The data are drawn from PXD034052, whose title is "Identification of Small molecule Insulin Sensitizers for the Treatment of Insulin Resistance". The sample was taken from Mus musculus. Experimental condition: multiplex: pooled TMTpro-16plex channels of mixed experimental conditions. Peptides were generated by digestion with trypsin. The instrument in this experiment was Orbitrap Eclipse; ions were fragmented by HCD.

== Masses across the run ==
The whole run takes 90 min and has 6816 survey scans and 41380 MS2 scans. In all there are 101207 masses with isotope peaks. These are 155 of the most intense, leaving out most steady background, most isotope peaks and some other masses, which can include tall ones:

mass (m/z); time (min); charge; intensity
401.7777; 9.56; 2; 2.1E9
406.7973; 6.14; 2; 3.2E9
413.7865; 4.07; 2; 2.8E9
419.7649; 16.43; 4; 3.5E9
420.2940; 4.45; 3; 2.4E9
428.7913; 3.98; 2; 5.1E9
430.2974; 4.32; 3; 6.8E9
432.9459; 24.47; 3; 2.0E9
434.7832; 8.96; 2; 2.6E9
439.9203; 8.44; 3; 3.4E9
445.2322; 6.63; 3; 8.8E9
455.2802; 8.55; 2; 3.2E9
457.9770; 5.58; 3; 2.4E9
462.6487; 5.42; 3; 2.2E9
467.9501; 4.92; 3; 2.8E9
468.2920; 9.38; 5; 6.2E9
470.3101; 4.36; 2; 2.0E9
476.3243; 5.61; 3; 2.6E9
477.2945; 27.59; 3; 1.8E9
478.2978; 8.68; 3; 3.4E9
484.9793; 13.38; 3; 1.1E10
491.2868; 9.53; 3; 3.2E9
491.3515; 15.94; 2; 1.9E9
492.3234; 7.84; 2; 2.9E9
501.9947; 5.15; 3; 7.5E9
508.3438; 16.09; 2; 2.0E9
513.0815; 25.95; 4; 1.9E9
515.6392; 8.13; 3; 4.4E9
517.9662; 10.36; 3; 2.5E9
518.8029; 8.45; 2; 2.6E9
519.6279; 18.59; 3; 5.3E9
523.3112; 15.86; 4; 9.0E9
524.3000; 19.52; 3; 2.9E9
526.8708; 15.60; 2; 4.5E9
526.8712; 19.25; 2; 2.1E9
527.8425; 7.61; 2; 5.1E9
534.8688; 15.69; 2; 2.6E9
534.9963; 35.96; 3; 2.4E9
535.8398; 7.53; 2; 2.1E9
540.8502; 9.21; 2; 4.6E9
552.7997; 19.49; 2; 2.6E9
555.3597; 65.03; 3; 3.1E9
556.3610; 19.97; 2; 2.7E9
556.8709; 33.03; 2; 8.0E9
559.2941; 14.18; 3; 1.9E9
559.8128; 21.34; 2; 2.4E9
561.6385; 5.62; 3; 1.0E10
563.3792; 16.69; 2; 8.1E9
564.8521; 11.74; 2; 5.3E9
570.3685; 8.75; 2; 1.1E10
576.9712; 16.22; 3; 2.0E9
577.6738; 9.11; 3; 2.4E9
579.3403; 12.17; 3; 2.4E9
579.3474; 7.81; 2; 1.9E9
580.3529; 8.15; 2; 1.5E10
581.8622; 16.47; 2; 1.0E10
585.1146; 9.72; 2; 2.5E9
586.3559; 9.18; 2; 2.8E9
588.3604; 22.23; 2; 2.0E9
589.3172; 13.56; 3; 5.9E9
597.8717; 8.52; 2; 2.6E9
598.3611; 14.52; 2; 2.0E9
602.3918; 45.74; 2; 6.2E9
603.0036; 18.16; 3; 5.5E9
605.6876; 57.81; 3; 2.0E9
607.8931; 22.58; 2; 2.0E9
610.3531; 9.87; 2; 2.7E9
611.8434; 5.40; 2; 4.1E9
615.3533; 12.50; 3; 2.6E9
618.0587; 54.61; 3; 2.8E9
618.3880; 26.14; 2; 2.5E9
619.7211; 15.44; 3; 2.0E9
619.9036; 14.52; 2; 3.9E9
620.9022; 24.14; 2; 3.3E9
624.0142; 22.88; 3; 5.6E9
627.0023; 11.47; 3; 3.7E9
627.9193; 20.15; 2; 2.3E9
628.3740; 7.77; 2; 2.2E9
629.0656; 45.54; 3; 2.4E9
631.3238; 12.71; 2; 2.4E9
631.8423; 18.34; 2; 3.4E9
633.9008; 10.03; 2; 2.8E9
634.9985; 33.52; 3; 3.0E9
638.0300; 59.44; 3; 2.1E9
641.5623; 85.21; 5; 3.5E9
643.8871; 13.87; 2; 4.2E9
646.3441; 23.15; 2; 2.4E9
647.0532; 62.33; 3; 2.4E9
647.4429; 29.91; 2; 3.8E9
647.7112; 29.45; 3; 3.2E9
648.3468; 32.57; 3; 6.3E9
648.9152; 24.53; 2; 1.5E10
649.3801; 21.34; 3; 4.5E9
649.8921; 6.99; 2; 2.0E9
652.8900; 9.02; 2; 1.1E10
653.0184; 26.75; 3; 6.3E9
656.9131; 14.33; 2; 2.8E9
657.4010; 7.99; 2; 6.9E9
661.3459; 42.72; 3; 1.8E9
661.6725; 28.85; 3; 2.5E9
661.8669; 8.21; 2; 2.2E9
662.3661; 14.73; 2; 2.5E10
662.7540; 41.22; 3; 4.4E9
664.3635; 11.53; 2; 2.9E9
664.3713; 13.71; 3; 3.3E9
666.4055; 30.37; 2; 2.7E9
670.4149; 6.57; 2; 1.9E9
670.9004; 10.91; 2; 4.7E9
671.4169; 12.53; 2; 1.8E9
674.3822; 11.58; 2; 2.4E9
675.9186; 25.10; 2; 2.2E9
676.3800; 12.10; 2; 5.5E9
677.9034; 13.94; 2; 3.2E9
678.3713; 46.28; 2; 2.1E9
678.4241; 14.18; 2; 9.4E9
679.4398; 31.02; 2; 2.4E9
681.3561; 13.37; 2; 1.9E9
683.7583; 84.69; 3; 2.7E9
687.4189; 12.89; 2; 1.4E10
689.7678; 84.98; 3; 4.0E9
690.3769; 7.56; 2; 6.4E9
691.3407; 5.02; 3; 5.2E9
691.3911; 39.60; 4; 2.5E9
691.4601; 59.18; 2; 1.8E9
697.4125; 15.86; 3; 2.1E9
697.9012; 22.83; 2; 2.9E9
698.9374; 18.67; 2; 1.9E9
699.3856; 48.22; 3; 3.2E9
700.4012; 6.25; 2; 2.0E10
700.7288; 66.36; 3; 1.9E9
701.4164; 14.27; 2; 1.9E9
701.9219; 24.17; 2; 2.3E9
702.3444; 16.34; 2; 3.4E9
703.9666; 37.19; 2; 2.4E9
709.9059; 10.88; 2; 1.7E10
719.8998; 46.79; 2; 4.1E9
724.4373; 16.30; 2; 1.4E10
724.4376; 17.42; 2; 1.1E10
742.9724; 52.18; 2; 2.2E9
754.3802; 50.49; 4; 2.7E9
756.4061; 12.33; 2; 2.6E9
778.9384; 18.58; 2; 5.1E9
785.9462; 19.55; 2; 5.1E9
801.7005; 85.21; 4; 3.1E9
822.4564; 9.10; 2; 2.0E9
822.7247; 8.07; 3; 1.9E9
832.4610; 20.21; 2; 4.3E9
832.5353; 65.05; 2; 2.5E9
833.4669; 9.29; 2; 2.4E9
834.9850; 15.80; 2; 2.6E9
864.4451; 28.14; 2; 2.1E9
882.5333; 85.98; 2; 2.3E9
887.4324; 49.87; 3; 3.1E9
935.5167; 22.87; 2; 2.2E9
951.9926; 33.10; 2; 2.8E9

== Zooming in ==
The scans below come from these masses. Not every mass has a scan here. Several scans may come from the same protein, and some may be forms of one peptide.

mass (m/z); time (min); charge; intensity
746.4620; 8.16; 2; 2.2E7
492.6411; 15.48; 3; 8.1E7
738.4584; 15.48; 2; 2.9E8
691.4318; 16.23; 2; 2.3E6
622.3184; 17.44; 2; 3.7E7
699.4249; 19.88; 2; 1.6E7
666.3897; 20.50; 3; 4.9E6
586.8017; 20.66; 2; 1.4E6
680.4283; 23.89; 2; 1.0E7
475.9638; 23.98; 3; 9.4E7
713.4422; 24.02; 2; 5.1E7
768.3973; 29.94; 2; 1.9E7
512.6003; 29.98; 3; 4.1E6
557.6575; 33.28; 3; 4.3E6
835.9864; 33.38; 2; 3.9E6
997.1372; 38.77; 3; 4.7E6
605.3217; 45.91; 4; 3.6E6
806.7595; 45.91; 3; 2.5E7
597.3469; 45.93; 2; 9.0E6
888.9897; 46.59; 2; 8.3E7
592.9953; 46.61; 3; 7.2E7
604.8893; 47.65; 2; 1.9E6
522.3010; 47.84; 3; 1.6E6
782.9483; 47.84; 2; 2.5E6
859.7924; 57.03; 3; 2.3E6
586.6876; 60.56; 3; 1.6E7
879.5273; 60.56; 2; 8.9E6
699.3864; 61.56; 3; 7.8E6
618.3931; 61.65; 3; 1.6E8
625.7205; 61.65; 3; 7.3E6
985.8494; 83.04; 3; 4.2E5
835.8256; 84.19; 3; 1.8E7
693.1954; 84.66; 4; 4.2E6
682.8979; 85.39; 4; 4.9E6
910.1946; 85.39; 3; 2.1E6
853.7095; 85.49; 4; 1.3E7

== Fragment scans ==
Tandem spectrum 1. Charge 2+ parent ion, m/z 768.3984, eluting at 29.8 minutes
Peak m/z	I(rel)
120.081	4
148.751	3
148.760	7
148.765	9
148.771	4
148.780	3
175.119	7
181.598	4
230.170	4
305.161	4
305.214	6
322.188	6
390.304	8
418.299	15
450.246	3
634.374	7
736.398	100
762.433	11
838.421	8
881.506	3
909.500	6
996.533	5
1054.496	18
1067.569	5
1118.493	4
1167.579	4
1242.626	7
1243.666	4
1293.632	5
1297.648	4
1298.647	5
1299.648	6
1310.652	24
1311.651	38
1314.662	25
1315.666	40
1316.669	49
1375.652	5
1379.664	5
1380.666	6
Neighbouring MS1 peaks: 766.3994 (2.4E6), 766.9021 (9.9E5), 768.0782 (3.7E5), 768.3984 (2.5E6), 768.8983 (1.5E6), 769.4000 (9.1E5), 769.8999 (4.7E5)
Candidate sequences: {"(+304.21)-ISEQFSAM(+15.99)FR": "99%"}
Protein: Tubulin beta-6 chain (Tubb6, Q922F4)
Assigned peaks:
120.08 imm F
175.12 y1
305.16 y2-NH3
305.21 whole tag
322.19 y2
390.30 a1
418.30 b1
634.37 b3
736.40 prec-CH4SO^2
762.43 b4
838.42 y7-CH4SO
881.51 a5
909.50 b5
996.53 b6
1054.50 y9-CH4SO
1067.57 b7
1118.49 y9

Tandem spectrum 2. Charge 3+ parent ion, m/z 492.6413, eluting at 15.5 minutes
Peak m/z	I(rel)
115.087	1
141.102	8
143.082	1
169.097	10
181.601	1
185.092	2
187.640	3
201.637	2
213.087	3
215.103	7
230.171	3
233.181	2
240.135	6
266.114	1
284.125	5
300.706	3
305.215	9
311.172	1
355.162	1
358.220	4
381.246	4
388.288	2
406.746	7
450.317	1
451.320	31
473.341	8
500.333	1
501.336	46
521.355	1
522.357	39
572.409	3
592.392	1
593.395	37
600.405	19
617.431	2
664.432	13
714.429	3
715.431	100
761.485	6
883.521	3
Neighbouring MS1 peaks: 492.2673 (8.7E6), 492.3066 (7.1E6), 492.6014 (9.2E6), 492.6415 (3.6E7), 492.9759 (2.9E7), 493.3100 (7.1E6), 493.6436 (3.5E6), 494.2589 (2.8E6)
Candidate sequences: {"(+304.21)-PVVDPAAAK(+304.21)": "99%"}
Protein: Anamorsin (Ciapin1, Q8WTY4)
Assigned peaks:
115.09 int. AA-CO
141.10 int. PA-CO
143.08 int. AA
169.10 int. PA
185.09 int. DP-CO
213.09 int. DP
215.10 int. VD
240.14 int. PAA
284.13 int. DPA
305.22 whole tag
311.17 int. PAAA
355.16 int. DPAA
381.25 y5^2
451.32 y1
473.34 a2
501.34 b2
522.36 y2
572.41 a3
593.40 y3
600.41 b3
664.43 y4
715.43 b4
761.49 y5
883.52 b6

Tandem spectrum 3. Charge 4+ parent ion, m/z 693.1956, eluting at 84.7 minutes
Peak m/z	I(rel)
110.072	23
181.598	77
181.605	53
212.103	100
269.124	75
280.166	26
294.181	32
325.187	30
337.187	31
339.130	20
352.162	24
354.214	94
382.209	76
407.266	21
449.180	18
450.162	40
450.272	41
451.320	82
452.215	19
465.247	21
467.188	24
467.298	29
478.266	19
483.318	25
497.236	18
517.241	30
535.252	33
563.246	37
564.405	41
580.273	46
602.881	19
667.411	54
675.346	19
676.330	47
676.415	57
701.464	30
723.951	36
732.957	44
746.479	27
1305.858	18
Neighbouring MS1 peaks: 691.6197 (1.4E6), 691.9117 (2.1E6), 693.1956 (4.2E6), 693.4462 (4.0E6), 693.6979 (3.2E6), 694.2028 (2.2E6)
Candidate sequences: {"(+304.21)-K(+304.21)LDLWSLPPVLVVHLK(+304.21)": "90%"}
Protein: Ubiquitin carboxyl-terminal hydrolase 15 (Usp15, Q8R5H1)
Assigned peaks:
110.07 imm H
294.18 int. PPV
407.27 int. LPPV
451.32 y1
483.32 b3^2
564.41 y2
667.41 b6-H2O^2
676.42 b6^2
701.46 y3
723.95 b7-H2O^2
732.96 b7^2
1305.86 y9

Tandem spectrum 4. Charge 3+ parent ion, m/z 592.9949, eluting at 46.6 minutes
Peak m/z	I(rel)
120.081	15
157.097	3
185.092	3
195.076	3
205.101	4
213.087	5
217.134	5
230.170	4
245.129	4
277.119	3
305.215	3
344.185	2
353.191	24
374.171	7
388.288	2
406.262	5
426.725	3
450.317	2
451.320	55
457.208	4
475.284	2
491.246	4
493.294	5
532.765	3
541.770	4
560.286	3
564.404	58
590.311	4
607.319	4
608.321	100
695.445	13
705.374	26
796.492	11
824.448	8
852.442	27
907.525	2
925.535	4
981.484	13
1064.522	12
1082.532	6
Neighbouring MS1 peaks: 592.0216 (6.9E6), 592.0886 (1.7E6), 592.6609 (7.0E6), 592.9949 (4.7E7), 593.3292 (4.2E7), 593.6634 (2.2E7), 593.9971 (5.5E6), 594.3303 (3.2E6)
Candidate sequences: {"(+304.21)-TSDPFETMLK(+304.21)": "99%"}
Protein: Cytochrome P450 20A1 (Cyp20a1, Q8BKE6)
Assigned peaks:
120.08 imm F
185.09 int. DP-CO
213.09 int. DP
217.13 int. PF-CO
245.13 int. PF
277.12 int. FE
305.22 whole tag
374.17 int. PFE
406.26 b1
451.32 y1
475.28 b2-H2O
493.29 b2
564.40 y2
590.31 b3-H2O
608.32 b3
695.45 y3
705.37 b4
796.49 y4
824.45 a5
852.44 b5
907.53 y5-H2O
925.54 y5
981.48 b6
1064.52 b7-H2O
1082.53 b7

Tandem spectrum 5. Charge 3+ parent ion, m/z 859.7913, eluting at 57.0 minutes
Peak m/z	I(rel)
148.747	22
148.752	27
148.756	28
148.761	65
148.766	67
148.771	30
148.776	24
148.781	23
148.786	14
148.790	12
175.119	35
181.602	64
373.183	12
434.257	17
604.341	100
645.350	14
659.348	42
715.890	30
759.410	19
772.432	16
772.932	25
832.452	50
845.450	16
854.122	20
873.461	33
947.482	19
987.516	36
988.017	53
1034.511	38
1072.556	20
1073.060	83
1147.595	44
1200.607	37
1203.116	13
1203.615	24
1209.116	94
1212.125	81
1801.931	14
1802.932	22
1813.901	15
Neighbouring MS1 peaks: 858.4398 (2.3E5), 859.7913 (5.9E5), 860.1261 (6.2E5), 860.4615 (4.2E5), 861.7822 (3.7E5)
Candidate sequences: {"(+304.21)-EWRPGSTAQILSDLDLTSQR": "90%"}
Protein: Plexin-B2 (Plxnb2, B2RXS4)
Assigned peaks:
175.12 y1
373.18 y3-NH3
434.26 b1
604.34 y5
659.35 b9^2
715.89 b10^2
759.41 b3-NH3
772.43 b11^2
772.93 b11^2+i
832.45 y7
854.12 prec-NH3^3
873.46 b13^2
947.48 y8
987.52 b15^2
988.02 b15^2+i
1034.51 y9
1072.56 y19^2
1147.60 y10
1801.93 y17
1802.93 y17+i

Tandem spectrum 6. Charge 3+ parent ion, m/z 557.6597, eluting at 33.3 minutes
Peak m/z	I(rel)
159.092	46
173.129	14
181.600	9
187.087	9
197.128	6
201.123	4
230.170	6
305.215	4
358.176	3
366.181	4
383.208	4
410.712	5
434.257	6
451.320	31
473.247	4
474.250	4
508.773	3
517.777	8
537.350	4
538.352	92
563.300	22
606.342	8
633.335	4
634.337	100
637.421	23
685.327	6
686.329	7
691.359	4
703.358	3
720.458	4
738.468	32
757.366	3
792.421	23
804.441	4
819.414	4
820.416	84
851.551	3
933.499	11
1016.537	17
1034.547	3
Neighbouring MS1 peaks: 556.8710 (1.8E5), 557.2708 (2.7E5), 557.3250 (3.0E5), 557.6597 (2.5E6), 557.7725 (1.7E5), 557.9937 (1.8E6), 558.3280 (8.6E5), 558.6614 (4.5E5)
Candidate sequences: {"(+304.21)-EEAWITVSK(+304.21)": "99%"}
Protein: Cytochrome P450 20A1 (Cyp20a1, Q8BKE6)
Assigned peaks:
159.09 imm W
173.13 int. TV-CO
201.12 int. TV
305.22 whole tag
434.26 b1
451.32 y1
538.35 y2
563.30 b2
606.34 a3
634.34 b3
637.42 y3
720.46 y4-H2O
738.47 y4
792.42 a4
820.42 b4
851.55 y5
933.50 b5
1016.54 b6-H2O
1034.55 b6

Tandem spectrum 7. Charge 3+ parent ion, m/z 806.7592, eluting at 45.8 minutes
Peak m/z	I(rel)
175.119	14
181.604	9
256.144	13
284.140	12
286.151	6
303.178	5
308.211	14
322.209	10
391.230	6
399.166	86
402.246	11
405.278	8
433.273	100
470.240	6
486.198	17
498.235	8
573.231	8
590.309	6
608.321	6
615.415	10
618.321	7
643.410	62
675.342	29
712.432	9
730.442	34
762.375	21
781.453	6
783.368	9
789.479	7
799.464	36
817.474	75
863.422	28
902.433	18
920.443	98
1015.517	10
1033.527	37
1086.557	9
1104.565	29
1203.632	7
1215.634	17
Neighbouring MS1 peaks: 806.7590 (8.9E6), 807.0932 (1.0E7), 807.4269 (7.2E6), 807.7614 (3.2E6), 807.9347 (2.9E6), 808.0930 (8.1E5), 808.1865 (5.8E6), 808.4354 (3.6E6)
Candidate sequences: {"(+304.21)-QPISSPWDVALGTSGSEVQR": "99%"}
Protein: NHL repeat-containing protein 2 (Nhlrc2, Q8BZW8)
Assigned peaks:
175.12 y1
256.14 int. PW-CO
284.14 int. PW
286.15 y2-NH3
303.18 y2
399.17 int. PWD
402.25 y3
405.28 a1
433.27 b1
486.20 int. SPWD
498.24 int. PWDV
615.42 a3
618.32 y5
643.41 b3
675.34 y6
712.43 b4-H2O
730.44 b4
762.38 y7
789.48 a5
799.46 b5-H2O
817.47 b5
863.42 y8
902.43 y9-H2O
920.44 y9
1015.52 y10-H2O
1033.53 y10
1086.56 y11-H2O
1104.57 y11
1203.63 y12
1215.63 b8

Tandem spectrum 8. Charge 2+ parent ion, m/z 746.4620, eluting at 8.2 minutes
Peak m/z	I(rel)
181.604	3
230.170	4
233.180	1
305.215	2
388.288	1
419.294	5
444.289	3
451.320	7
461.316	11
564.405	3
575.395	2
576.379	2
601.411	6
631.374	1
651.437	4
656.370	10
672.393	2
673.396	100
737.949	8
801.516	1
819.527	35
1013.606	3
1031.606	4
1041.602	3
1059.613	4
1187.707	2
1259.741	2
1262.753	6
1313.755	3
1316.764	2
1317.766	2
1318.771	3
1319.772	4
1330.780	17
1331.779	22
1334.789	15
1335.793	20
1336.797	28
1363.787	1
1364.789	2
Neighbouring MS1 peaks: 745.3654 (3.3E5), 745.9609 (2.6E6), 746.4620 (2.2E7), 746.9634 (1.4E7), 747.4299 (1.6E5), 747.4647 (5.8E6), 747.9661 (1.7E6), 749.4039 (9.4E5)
Candidate sequences: {"(+304.21)-RPDPASLK(+304.21)": "98%"}
Protein: Anamorsin (Ciapin1, Q8WTY4)
Assigned peaks:
305.22 whole tag
451.32 y1
461.32 b1
564.41 y2
651.44 y3
656.37 b3-NH3
673.40 b3
737.95 prec-NH3^2
801.52 y5-H2O
819.53 y5
1013.61 a7
1031.61 y7
1041.60 b7

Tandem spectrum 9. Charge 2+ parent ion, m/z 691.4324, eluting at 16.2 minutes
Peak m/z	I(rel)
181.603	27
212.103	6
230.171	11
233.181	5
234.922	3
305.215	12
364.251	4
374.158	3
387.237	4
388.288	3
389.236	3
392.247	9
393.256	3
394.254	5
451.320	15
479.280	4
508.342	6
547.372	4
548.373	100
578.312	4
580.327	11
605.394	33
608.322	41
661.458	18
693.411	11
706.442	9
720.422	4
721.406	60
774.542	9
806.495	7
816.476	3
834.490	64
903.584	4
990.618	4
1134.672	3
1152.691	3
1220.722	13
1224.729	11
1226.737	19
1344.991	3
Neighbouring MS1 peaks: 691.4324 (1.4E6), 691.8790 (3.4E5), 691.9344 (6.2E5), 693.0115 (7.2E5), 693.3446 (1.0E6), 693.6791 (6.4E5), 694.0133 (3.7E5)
Candidate sequences: {"(+304.21)-SSEILPK(+304.21)": "99%"}
Protein: Rab proteins geranylgeranyltransferase component A 1 (Chm, Q9QXG2)
Assigned peaks:
305.22 whole tag
364.25 a1
392.25 b1
451.32 y1
479.28 b2
548.37 y2
580.33 a3
608.32 b3
661.46 y3
693.41 a4
721.41 b4
774.54 y4
806.50 a5
816.48 b5-H2O
834.49 b5
903.58 y5
990.62 y6

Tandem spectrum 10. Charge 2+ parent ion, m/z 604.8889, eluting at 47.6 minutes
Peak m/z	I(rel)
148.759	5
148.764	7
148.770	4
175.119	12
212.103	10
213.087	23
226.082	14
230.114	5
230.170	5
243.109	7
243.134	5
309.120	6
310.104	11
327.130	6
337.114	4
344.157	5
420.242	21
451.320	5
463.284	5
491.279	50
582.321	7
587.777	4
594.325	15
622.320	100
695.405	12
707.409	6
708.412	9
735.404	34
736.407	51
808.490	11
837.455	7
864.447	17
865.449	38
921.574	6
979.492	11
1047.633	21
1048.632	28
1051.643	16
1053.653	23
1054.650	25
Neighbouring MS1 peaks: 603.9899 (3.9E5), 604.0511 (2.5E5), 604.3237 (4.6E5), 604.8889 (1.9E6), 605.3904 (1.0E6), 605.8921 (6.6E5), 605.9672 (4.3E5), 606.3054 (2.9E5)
Candidate sequences: {"(+304.21)-YNLLLLR": "70%", "none of these": "30%"}
Protein: Ubiquitin carboxyl-terminal hydrolase 15 (Usp15, Q8R5H1), if the peptide is right
Assigned peaks:
175.12 y1
582.32 b2
695.41 b3
808.49 b4
921.57 b5

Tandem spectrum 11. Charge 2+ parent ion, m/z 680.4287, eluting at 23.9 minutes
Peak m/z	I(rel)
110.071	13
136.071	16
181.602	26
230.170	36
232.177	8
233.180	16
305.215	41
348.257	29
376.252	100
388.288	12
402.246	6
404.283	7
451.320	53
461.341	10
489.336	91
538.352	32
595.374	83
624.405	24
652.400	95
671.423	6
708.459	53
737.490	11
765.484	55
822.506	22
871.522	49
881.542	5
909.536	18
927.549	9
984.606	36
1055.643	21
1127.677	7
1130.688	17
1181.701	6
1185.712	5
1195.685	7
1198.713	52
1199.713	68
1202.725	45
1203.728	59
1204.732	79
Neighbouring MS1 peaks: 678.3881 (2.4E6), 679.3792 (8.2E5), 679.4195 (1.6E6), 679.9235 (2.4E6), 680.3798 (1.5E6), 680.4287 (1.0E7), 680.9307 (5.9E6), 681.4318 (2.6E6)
Candidate sequences: {"(+304.21)-ALYLGSK(+304.21)": "98%"}
Protein: Cathepsin O (Ctso, Q8BM88)
Assigned peaks:
305.22 whole tag
348.26 a1
376.25 b1
451.32 y1
461.34 a2
489.34 b2
538.35 y2
595.37 y3
624.41 a3
652.40 b3
671.42 prec-H2O^2
708.46 y4
737.49 a4
765.48 b4
822.51 b5
871.52 y5
881.54 a6
909.54 b6
984.61 y6

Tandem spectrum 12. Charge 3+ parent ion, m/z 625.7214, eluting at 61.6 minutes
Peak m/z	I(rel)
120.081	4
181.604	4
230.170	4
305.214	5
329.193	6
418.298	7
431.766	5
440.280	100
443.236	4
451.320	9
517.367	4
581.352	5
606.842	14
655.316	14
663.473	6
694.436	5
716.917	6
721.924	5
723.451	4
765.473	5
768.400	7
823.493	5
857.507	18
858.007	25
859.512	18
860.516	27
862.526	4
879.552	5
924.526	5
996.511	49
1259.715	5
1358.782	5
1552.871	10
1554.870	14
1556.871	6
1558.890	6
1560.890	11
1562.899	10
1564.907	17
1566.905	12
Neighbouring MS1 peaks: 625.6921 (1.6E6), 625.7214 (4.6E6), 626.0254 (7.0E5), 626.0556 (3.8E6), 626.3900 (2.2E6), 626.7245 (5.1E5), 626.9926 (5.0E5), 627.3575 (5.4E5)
Candidate sequences: unknown

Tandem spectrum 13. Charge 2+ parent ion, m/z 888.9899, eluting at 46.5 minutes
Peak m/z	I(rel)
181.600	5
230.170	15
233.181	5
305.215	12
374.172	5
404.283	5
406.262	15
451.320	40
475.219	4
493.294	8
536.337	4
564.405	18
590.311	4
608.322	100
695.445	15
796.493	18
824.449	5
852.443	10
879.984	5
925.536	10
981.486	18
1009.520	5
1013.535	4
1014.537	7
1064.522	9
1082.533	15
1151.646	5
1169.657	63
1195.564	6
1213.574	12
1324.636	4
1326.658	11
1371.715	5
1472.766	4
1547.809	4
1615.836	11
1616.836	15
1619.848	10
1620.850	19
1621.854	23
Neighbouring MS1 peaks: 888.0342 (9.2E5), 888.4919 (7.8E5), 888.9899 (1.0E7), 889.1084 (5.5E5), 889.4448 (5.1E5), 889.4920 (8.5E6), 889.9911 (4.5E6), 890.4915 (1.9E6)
The same neutral mass as scan 4, in a different charge state and at about the same time. Shared peaks include scan 4's b5, b6, b7, y1, y2, y3, y4 and y5.
Candidate sequences: {"(+304.21)-TSDPFETMLK(+304.21)": "99%"}
Protein: Cytochrome P450 20A1 (Cyp20a1, Q8BKE6)
Assigned peaks:
305.22 whole tag
374.17 int. PFE
406.26 b1
451.32 y1
475.22 int. PFET
493.29 b2
564.41 y2
590.31 b3-H2O
608.32 b3
695.45 y3
796.49 y4
824.45 a5
852.44 b5
879.98 prec-H2O^2
925.54 y5
981.49 b6
1064.52 b7-H2O
1082.53 b7
1151.65 y7-H2O
1169.66 y7
1195.56 b8-H2O
1213.57 b8
1326.66 b9
1371.72 y9

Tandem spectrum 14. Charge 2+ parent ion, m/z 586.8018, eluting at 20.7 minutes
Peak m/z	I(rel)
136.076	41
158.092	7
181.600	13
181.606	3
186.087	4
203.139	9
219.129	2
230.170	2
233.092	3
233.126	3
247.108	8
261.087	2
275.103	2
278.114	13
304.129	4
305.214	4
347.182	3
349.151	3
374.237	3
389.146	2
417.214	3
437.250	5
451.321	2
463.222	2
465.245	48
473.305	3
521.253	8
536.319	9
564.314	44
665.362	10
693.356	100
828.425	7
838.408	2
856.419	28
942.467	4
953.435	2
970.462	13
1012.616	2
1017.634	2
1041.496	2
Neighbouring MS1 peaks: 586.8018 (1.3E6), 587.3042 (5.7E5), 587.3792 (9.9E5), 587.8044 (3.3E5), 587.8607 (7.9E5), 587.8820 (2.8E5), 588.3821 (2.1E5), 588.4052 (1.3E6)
Candidate sequences: {"(+304.21)-C(+57.02)VEYNAL": "99%"}
Protein: Pre-mRNA-splicing factor 18 (Prpf18, Q8BM39)
Assigned peaks:
136.08 imm Y
158.09 int. NA-CO
186.09 int. NA
203.14 y2
278.11 int. YN
305.21 whole tag
349.15 int. YNA
437.25 a1
463.22 y4-NH3
465.25 b1
536.32 a2
564.31 b2
665.36 a3
693.36 b3
828.43 a4
838.41 b4-H2O
856.42 b4
942.47 a5
953.44 b5-NH3
970.46 b5
1041.50 b6

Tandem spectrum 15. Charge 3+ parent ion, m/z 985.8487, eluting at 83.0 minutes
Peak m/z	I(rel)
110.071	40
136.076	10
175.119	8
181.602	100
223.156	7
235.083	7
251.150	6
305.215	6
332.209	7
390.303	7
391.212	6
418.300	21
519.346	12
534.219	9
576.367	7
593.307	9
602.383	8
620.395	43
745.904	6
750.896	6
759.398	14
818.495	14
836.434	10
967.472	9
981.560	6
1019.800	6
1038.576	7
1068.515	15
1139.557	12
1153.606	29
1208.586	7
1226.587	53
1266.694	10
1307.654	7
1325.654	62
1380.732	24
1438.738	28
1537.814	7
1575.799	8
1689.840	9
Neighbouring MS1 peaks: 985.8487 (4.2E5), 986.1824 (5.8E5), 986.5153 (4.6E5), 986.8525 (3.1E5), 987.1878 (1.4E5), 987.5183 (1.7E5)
Candidate sequences: {"(+304.21)-LTTPTYGDLNHLVSATM(+15.99)SGVTTSLR": "90%"}
Protein: Tubulin beta-6 chain (Tubb6, Q922F4)
Assigned peaks:
110.07 imm H
136.08 imm Y
175.12 y1
223.16 int. HL-CO
251.15 int. HL
305.22 whole tag
390.30 a1
418.30 b1
519.35 b2
534.22 int. PTYGD
602.38 b3-H2O
620.40 b3
750.90 b11-NH3^2
759.40 b11^2
818.50 b5
836.43 y16-H2O^2
967.47 y9
981.56 b6
1038.58 b7
1068.52 y10
1139.56 y11
1153.61 b8
1208.59 y12-H2O
1226.59 y12
1266.69 b9
1307.65 y13-H2O
1325.65 y13
1380.73 b10
1438.74 y14
1575.80 y15
1689.84 y16

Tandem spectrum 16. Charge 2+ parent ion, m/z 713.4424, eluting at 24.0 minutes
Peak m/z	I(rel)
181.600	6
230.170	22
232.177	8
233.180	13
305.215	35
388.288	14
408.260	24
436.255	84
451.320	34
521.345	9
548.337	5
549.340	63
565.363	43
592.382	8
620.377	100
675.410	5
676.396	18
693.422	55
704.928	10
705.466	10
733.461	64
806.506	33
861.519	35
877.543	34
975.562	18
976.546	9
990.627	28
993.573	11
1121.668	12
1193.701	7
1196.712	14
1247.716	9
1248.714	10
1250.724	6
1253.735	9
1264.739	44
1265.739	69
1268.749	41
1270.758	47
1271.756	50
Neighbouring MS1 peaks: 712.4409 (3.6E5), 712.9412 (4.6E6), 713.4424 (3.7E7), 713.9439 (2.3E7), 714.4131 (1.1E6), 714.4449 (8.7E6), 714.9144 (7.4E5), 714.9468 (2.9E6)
Candidate sequences: {"(+304.21)-MLAIQNK(+304.21)": "99%"}
Protein: Tubulin beta-6 chain (Tubb6, Q922F4)
Assigned peaks:
305.22 whole tag
408.26 a1
436.26 b1
451.32 y1
521.35 a2
548.34 y2-NH3
549.34 b2
565.36 y2
592.38 a3
620.38 b3
675.41 y3-H2O
676.40 y3-NH3
693.42 y3
704.93 prec-NH3^2
705.47 a4
733.46 b4
806.51 y4
861.52 b5
877.54 y5
975.56 b6
990.63 y6

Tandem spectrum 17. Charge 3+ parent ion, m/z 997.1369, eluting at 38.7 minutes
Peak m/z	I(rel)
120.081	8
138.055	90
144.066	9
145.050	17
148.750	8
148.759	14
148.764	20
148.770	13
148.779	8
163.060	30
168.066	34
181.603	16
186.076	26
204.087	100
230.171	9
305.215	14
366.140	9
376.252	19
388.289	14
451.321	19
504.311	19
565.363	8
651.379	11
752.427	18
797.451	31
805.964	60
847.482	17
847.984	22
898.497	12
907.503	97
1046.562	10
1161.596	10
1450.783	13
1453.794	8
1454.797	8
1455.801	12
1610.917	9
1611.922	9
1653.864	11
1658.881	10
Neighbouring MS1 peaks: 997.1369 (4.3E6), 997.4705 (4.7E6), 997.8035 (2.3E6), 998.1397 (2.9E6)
Candidate sequences: {"(+304.21)-AQFTFFN(+1378.48)K(+304.21)": "90%"}
Protein: Adhesion G-protein coupled receptor G6 (Adgrg6, Q6F3F9)
Assigned peaks:
120.08 imm F
138.06 HexNAc fragment
144.07 HexNAc fragment
168.07 HexNAc-2H2O
186.08 HexNAc-H2O
204.09 HexNAc
305.22 whole tag
366.14 HexHexNAc
376.25 b1
451.32 y1
504.31 b2
565.36 y2
651.38 b3
752.43 b4
805.96 Y0^2
907.50 Y1^2
1046.56 b6
1610.92 Y0
1611.92 Y0+i

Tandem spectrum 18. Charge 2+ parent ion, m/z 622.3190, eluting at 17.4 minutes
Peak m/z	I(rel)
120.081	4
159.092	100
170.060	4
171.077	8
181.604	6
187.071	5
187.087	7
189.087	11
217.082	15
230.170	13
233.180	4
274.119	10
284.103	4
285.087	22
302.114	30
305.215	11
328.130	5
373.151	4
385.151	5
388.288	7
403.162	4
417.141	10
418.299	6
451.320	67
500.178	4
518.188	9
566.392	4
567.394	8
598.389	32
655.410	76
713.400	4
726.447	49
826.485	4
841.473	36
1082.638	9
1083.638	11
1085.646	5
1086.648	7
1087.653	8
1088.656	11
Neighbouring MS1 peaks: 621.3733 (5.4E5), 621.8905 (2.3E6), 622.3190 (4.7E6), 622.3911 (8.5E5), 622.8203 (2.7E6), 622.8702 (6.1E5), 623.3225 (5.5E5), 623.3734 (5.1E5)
Candidate sequences: {"TDWDAGFK(+304.21)": "99%"}
Protein: Nuclear cap-binding protein subunit 2 (Ncbp2, Q9CQ49)
Assigned peaks:
120.08 imm F
159.09 imm W
187.07 int. DA
189.09 a2
217.08 b2
274.12 int. DW-CO
302.11 int. DW
305.22 whole tag
373.15 int. WDA
385.15 b3-H2O
403.16 b3
417.14 int. DWD
451.32 y1
500.18 b4-H2O
518.19 b4
598.39 y2
655.41 y3
726.45 y4
841.47 y5

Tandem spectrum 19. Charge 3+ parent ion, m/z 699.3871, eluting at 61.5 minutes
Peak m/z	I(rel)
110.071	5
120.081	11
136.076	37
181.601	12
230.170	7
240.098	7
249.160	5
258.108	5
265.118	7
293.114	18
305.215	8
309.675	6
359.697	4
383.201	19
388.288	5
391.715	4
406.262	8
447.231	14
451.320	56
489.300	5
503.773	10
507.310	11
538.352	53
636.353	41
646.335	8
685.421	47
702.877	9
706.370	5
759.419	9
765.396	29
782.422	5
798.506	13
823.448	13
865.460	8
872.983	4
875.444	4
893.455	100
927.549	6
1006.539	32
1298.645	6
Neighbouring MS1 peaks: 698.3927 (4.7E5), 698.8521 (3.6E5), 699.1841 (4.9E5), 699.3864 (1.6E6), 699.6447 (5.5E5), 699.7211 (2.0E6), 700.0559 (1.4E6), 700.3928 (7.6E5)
Candidate sequences: {"(+304.21)-TTEEQIYELFSK(+304.21)": "99%"}
Protein: Nuclear cap-binding protein subunit 2 (Ncbp2, Q9CQ49)
Assigned peaks:
120.08 imm F
136.08 imm Y
240.10 int. EQ-H2O
258.11 int. EQ
265.12 int. YE-CO
293.11 int. YE
305.22 whole tag
406.26 b1
451.32 y1
489.30 b2-H2O
507.31 b2
538.35 y2
636.35 b3
685.42 y3
765.40 b4
798.51 y4
865.46 a5
875.44 b5-H2O
893.46 b5
927.55 y5
1006.54 b6
1298.65 b8

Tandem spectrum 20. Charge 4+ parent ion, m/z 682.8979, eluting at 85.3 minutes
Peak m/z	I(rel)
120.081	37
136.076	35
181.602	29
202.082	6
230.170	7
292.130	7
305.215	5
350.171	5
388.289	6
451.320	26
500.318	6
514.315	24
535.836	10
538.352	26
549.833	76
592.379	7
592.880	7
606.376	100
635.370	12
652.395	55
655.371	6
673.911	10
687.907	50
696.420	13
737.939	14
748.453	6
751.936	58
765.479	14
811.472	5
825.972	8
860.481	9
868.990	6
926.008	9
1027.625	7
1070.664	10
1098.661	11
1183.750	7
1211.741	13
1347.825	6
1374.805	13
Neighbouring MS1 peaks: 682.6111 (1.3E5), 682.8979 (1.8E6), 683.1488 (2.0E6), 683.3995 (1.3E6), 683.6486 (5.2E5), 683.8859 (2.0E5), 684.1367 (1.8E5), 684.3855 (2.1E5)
Candidate sequences: {"(+304.21)-RPIVEQALYQFSNLLNSK(+304.21)": "99%"}
Protein: Plexin-B2 (Plxnb2, B2RXS4)
Assigned peaks:
120.08 imm F
136.08 imm Y
202.08 int. SN
292.13 int. YQ
305.22 whole tag
451.32 y1
514.32 b6^2
538.35 y2
549.83 b7^2
606.38 b8^2
635.37 y3-NH3
652.40 y3
687.91 b9^2
748.45 y4-NH3
751.94 b10^2
765.48 y4
860.48 b12-NH3^2
868.99 b12^2
926.01 b13^2
1027.63 b6
1070.66 a7
1098.66 b7
1183.75 a8
1211.74 b8
1374.81 b9

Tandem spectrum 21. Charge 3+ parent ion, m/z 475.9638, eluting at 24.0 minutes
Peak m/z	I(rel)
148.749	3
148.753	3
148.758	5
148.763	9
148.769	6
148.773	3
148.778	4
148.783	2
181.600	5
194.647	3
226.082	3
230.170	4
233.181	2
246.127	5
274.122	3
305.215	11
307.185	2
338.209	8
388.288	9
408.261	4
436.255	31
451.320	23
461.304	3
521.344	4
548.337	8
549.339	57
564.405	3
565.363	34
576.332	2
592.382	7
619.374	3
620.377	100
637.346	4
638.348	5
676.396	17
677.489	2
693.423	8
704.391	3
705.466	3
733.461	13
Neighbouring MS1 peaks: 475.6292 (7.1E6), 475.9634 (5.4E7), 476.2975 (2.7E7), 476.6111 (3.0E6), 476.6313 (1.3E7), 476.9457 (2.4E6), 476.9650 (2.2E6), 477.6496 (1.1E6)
The same neutral mass as scan 16, in a different charge state and at about the same time. Recurring here: scan 16's b1, b2, b3, b4, y1, y2 and y3.
Candidate sequences: {"(+304.21)-MLAIQNK(+304.21)": "99%"}
Protein: Tubulin beta-6 chain (Tubb6, Q922F4)
Assigned peaks:
305.22 whole tag
408.26 a1
436.26 b1
451.32 y1
521.34 a2
548.34 y2-NH3
549.34 b2
565.36 y2
592.38 a3
620.38 b3
676.40 y3-NH3
693.42 y3
705.47 a4
733.46 b4

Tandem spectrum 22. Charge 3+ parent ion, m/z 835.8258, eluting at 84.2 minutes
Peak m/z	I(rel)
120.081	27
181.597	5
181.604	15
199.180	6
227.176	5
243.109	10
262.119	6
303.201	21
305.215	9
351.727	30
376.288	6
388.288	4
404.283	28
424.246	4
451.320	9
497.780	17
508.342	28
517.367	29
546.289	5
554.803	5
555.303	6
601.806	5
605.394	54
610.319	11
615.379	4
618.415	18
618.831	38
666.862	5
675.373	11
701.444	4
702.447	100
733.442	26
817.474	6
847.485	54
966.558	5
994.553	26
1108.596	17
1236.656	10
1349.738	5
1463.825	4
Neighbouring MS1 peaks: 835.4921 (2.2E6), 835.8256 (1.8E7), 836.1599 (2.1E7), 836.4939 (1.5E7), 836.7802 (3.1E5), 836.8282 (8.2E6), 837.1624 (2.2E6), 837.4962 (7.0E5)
Candidate sequences: {"(+304.21)-VLTDNFNQLLLLDPPGK(+304.21)": "99%"}
Protein: Plexin-B2 (Plxnb2, B2RXS4)
Assigned peaks:
120.08 imm F
199.18 int. LL-CO
227.18 int. LL
243.11 int. NQ
262.12 int. NF
303.20 y3^2
305.22 whole tag
351.73 y4^2
376.29 a1
404.28 b1
451.32 y1
508.34 y2
517.37 b2
605.39 y3
618.42 b3
702.45 y4
733.44 b4
817.47 y5
847.49 b5
966.56 a6
994.55 b6
1108.60 b7
1236.66 b8
1349.74 b9

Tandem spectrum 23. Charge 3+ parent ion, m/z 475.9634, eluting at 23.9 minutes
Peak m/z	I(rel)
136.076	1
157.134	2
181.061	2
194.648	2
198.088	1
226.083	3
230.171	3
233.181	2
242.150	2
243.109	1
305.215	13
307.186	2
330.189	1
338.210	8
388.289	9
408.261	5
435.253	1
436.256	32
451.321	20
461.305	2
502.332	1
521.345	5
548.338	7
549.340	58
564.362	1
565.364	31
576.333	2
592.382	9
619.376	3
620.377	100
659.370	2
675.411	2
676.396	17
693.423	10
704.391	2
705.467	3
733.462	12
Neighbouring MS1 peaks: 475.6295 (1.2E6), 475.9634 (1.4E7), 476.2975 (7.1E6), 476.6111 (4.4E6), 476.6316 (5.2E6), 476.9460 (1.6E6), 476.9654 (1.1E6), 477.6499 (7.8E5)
The same precursor as scan 21 and at about the same time. Shared peaks include scan 21's b1, b2, b3, b4, y1, y2 and y3.
Candidate sequences: {"(+304.21)-MLAIQNK(+304.21)": "99%"}
Protein: Tubulin beta-6 chain (Tubb6, Q922F4)
Assigned peaks:
242.15 int. IQ
243.11 int. QN
305.22 whole tag
408.26 a1
436.26 b1
451.32 y1
521.35 a2
548.34 y2-NH3
549.34 b2
565.36 y2
592.38 a3
620.38 b3
675.41 y3-H2O
676.40 y3-NH3
693.42 y3
705.47 a4
733.46 b4

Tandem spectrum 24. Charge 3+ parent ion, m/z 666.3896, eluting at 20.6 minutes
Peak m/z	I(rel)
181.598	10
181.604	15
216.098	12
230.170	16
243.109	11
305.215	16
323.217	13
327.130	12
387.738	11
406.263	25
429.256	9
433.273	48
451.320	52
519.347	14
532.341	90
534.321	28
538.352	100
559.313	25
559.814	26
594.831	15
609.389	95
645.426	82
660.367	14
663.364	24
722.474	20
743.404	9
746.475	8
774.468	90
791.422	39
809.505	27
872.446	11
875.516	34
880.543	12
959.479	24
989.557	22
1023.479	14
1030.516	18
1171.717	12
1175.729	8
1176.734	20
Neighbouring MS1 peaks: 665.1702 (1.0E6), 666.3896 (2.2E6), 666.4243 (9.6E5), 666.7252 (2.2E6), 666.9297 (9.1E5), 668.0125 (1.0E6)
Candidate sequences: {"(+304.21)-QVLETNQASLASK(+304.21)": "99%"}
Protein: Zinc finger E-box-binding homeobox 1 (Zeb1, Q64318)
Assigned peaks:
216.10 int. TN
243.11 int. NQ
305.22 whole tag
433.27 b1
451.32 y1
532.34 b2
538.35 y2
609.39 y3
645.43 b3
722.47 y4
746.48 a4
774.47 b4
809.51 y5
875.52 b5
880.54 y6
989.56 b6

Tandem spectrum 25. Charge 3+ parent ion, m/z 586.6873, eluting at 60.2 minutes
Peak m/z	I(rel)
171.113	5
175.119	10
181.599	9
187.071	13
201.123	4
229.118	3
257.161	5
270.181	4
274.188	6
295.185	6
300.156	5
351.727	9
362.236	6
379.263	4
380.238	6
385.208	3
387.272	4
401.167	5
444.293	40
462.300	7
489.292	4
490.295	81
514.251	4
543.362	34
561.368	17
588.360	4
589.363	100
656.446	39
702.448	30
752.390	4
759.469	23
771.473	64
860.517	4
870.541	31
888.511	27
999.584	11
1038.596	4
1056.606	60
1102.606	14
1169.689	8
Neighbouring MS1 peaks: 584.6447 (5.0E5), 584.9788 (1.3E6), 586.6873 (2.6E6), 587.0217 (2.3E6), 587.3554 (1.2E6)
Candidate sequences: {"(+304.21)-GQVLGEVDLVGIVR": "99%"}
Protein: Surfeit locus protein 1 (Surf1, P09925)
Assigned peaks:
171.11 int. LG
175.12 y1
187.07 int. GE
201.12 int. EV-CO
229.12 int. EV
257.16 y2-NH3
270.18 int. VLG
274.19 y2
300.16 int. LGE
362.24 b1
385.21 int. DLVG
387.27 y3
401.17 int. GEVD
444.29 y4
462.30 a2
490.30 b2
543.36 y5
561.37 a3
589.36 b3
656.45 y6
702.45 b4
759.47 b5
771.47 y7
860.52 a6
870.54 y8
888.51 b6
999.58 y9
1038.60 y10-H2O
1056.61 y10
1102.61 b8
1169.69 y11

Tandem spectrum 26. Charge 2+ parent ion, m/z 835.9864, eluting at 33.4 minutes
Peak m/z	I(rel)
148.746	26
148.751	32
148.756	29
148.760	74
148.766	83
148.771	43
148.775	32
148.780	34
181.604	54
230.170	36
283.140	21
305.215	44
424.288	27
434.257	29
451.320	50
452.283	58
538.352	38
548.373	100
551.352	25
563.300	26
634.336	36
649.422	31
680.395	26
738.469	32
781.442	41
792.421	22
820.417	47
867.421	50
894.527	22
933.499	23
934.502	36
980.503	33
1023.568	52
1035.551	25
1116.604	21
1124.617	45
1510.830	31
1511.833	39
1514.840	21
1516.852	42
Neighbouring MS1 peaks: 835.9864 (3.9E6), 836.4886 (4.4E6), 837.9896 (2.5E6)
Same neutral mass as scan 6, at another charge and at about the same time. Recurring here: that scan's b1, b2, b3, b4, b5, y1, y2 and y4.
Candidate sequences: {"(+304.21)-EEAWITVSK(+304.21)": "99%"}
Protein: Cytochrome P450 20A1 (Cyp20a1, Q8BKE6)
Assigned peaks:
305.22 whole tag
434.26 b1
451.32 y1
538.35 y2
563.30 b2
634.34 b3
738.47 y4
792.42 a4
820.42 b4
933.50 b5

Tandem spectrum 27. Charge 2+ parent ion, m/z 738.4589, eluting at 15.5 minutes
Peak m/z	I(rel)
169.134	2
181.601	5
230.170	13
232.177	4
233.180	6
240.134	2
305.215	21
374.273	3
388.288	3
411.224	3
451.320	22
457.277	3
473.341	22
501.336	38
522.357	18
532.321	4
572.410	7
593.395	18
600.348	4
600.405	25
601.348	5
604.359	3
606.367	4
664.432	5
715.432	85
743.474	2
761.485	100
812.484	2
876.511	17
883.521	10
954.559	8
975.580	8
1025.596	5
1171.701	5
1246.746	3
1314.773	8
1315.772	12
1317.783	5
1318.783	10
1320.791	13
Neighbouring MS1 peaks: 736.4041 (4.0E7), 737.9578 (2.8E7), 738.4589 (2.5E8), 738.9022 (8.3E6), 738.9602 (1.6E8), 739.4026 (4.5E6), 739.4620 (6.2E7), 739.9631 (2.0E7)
The same neutral mass as scan 2, in a different charge state and at about the same time. The peaks in common include that scan's b3, b4, b6, y1, y2, y3, y4 and y5.
Candidate sequences: {"(+304.21)-PVVDPAAAK(+304.21)": "99%"}
Protein: Anamorsin (Ciapin1, Q8WTY4)
Assigned peaks:
240.13 int. PAA
305.22 whole tag
374.27 a1
411.22 int. VVDP
451.32 y1
473.34 a2
501.34 b2
522.36 y2
572.41 a3
593.40 y3
600.41 b3
664.43 y4
715.43 b4
761.49 y5
812.48 b5
876.51 y6
883.52 b6
954.56 b7
975.58 y7
1025.60 b8

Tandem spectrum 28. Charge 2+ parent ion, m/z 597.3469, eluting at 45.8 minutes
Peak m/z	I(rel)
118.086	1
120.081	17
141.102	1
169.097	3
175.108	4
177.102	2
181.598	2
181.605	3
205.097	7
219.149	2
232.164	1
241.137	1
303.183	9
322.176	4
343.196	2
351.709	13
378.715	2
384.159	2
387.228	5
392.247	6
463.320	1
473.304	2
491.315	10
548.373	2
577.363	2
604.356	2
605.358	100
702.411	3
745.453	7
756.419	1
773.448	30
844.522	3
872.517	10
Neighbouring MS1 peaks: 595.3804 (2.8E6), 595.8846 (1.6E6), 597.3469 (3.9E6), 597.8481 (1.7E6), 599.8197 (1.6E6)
Candidate sequences: {"(+304.21)-SVNPAVFGV": "99%"}
Protein: von Willebrand factor A domain-containing protein 5A (Vwa5a, Q99KC8)
Assigned peaks:
118.09 y1
120.08 imm F
141.10 int. PA-CO
169.10 int. PA
175.11 y2
177.10 int. FG-CO
205.10 int. FG
322.18 y3
392.25 b1
463.32 a2
473.30 b2-H2O
491.32 b2
577.36 a3
605.36 b3
702.41 b4
745.45 a5
756.42 b5-NH3
773.45 b5
844.52 a6
872.52 b6

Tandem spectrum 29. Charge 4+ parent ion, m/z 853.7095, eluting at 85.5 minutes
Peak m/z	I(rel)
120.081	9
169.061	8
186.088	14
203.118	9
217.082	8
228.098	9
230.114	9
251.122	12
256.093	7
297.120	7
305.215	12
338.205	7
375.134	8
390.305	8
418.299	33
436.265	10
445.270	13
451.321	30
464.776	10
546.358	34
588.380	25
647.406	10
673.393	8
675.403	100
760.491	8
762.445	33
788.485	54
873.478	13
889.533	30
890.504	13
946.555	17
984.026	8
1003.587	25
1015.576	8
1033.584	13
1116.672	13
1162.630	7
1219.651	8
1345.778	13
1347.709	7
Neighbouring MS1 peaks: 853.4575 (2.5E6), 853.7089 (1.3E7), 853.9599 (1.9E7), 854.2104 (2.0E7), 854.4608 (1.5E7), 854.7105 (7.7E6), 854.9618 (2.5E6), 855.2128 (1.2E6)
Candidate sequences: {"(+304.21)-LQELTGSEGQVFMENVTQLLQSSHK(+304.21)": "99%"}
Protein: Anamorsin (Ciapin1, Q8WTY4)
Assigned peaks:
120.08 imm F
186.09 int. GQ
217.08 int. SE
230.11 int. TQ
305.22 whole tag
375.13 int. MEN
390.31 a1
418.30 b1
451.32 y1
546.36 b2
588.38 y2
647.41 a3
673.39 y9^2
675.40 b3
760.49 a4
762.45 y4
788.49 b4
873.48 y5-NH3
889.53 b5
890.50 y5
946.56 b6
1003.59 y6
1015.58 b7-H2O
1033.58 b7
1116.67 y7
1162.63 b8
1219.65 b9
1345.78 y9
1347.71 b10

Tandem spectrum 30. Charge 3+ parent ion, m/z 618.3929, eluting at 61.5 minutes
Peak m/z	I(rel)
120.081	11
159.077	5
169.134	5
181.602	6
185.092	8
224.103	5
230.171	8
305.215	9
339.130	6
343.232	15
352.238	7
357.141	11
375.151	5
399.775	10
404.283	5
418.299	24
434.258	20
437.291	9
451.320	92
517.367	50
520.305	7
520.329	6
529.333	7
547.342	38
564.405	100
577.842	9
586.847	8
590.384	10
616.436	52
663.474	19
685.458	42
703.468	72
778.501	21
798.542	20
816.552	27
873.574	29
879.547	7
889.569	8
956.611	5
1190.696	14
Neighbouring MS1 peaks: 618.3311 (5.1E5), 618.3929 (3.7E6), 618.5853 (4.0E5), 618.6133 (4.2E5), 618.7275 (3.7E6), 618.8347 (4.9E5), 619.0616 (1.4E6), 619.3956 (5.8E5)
Candidate sequences: {"(+304.21)-LVVSLGTTDVLK(+304.21)": "99%"}
Protein: Cytochrome P450 20A1 (Cyp20a1, Q8BKE6)
Assigned peaks:
159.08 int. GT
305.22 whole tag
375.15 int. GTTD
418.30 b1
451.32 y1
517.37 b2
564.41 y2
616.44 b3
663.47 y3
685.46 b4-H2O
703.47 b4
778.50 y4
798.54 b5-H2O
816.55 b5
873.57 b6
879.55 y5
956.61 b7-H2O
1190.70 b9

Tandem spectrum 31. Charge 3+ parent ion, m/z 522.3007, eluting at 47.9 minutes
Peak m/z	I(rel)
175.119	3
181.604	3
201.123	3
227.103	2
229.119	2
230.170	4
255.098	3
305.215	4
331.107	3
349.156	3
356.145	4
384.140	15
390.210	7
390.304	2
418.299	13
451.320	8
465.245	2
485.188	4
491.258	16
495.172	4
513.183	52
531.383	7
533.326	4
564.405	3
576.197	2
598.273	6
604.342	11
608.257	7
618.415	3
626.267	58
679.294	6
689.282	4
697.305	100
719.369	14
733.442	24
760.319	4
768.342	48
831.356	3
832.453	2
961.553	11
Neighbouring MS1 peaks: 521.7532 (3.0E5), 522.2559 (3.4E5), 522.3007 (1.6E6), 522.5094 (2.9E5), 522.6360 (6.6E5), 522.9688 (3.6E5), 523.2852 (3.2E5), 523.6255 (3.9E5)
Compared with scan 5, this peptide measures about 1012.47 Da lighter. Recurring here: scan 5's y1, y5 and y7.
Candidate sequences: {"(+304.21)-ILSDLDLTSQR": "99%"}
Protein: Plexin-B2 (Plxnb2, B2RXS4)
Assigned peaks:
175.12 y1
305.22 whole tag
390.21 y3
390.30 a1
418.30 b1
491.26 y4
531.38 b2
604.34 y5
618.42 b3
719.37 y6
733.44 b4
832.45 y7
961.55 b6

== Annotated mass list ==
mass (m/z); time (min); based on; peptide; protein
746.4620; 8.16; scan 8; (+304.21)-RPDPASLK(+304.21); Ciapin1
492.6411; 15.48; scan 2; (+304.21)-PVVDPAAAK(+304.21); Ciapin1
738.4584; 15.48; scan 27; (+304.21)-PVVDPAAAK(+304.21); Ciapin1
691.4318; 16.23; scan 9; (+304.21)-SSEILPK(+304.21); Chm
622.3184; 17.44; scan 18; TDWDAGFK(+304.21); Ncbp2
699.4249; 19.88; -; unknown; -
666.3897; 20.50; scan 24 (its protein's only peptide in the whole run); (+304.21)-QVLETNQASLASK(+304.21); Zeb1 (rests on one peptide)
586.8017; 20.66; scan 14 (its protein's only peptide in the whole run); (+304.21)-C(+57.02)VEYNAL; Prpf18 (rests on one peptide)
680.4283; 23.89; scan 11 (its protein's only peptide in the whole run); (+304.21)-ALYLGSK(+304.21); Ctso (rests on one peptide)
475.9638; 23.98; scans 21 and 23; (+304.21)-MLAIQNK(+304.21); Tubb6
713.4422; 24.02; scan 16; (+304.21)-MLAIQNK(+304.21); Tubb6
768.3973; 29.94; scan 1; (+304.21)-ISEQFSAM(+15.99)FR; Tubb6
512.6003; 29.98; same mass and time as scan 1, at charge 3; (+304.21)-ISEQFSAM(+15.99)FR; Tubb6
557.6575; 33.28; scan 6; (+304.21)-EEAWITVSK(+304.21); Cyp20a1
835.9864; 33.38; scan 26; (+304.21)-EEAWITVSK(+304.21); Cyp20a1
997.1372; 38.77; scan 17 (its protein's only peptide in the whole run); (+304.21)-AQFTFFN(+1378.48)K(+304.21); Adgrg6 (rests on one peptide)
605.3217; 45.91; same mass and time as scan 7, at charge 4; (+304.21)-QPISSPWDVALGTSGSEVQR; Nhlrc2
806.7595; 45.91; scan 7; (+304.21)-QPISSPWDVALGTSGSEVQR; Nhlrc2
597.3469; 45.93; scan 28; (+304.21)-SVNPAVFGV; Vwa5a
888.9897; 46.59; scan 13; (+304.21)-TSDPFETMLK(+304.21); Cyp20a1
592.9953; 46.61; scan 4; (+304.21)-TSDPFETMLK(+304.21); Cyp20a1
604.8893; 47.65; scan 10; (+304.21)-YNLLLLR (uncertain); Usp15, if the peptide is right
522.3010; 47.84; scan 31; (+304.21)-ILSDLDLTSQR; Plxnb2
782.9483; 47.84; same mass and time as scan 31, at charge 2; (+304.21)-ILSDLDLTSQR; Plxnb2
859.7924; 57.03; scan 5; (+304.21)-EWRPGSTAQILSDLDLTSQR; Plxnb2
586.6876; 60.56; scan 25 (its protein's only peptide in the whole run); (+304.21)-GQVLGEVDLVGIVR; Surf1 (rests on one peptide)
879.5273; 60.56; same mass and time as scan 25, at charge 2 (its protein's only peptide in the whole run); (+304.21)-GQVLGEVDLVGIVR; Surf1 (rests on one peptide)
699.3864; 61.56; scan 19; (+304.21)-TTEEQIYELFSK(+304.21); Ncbp2
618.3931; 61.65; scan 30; (+304.21)-LVVSLGTTDVLK(+304.21); Cyp20a1
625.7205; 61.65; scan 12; unknown; -
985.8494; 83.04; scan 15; (+304.21)-LTTPTYGDLNHLVSATM(+15.99)SGVTTSLR; Tubb6
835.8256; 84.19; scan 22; (+304.21)-VLTDNFNQLLLLDPPGK(+304.21); Plxnb2
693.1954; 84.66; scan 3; (+304.21)-K(+304.21)LDLWSLPPVLVVHLK(+304.21); Usp15
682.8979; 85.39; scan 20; (+304.21)-RPIVEQALYQFSNLLNSK(+304.21); Plxnb2
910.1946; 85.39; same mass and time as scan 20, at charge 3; (+304.21)-RPIVEQALYQFSNLLNSK(+304.21); Plxnb2
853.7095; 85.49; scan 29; (+304.21)-LQELTGSEGQVFMENVTQLLQSSHK(+304.21); Ciapin1

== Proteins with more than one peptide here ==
- Scans 1, 15, 16, 21 and 23: 3 peptides of Tubulin beta-6 chain (Tubb6, Q922F4). These scans cover residues 217-241, 330-336 and 381-390 of its 447 residues.
- Scans 2, 8, 27 and 29: 3 peptides of Anamorsin (Ciapin1, Q8WTY4). These scans cover residues 32-56, 186-194 and 224-231 of its 309 residues.
- Scans 4, 6, 13, 26 and 30: 3 peptides of Cytochrome P450 20A1 (Cyp20a1, Q8BKE6). These scans cover residues 77-88, 96-105 and 452-460 of its 462 residues.
- Scans 5, 20, 22 and 31: 4 peptides of Plexin-B2 (Plxnb2, B2RXS4). These scans cover residues 91-107, 1313-1330 and 1520-1539 of its 1842 residues.
- Scans 18 and 19: 2 peptides of Nuclear cap-binding protein subunit 2 (Ncbp2, Q9CQ49). These scans cover residues 51-62 and 113-120 of its 156 residues.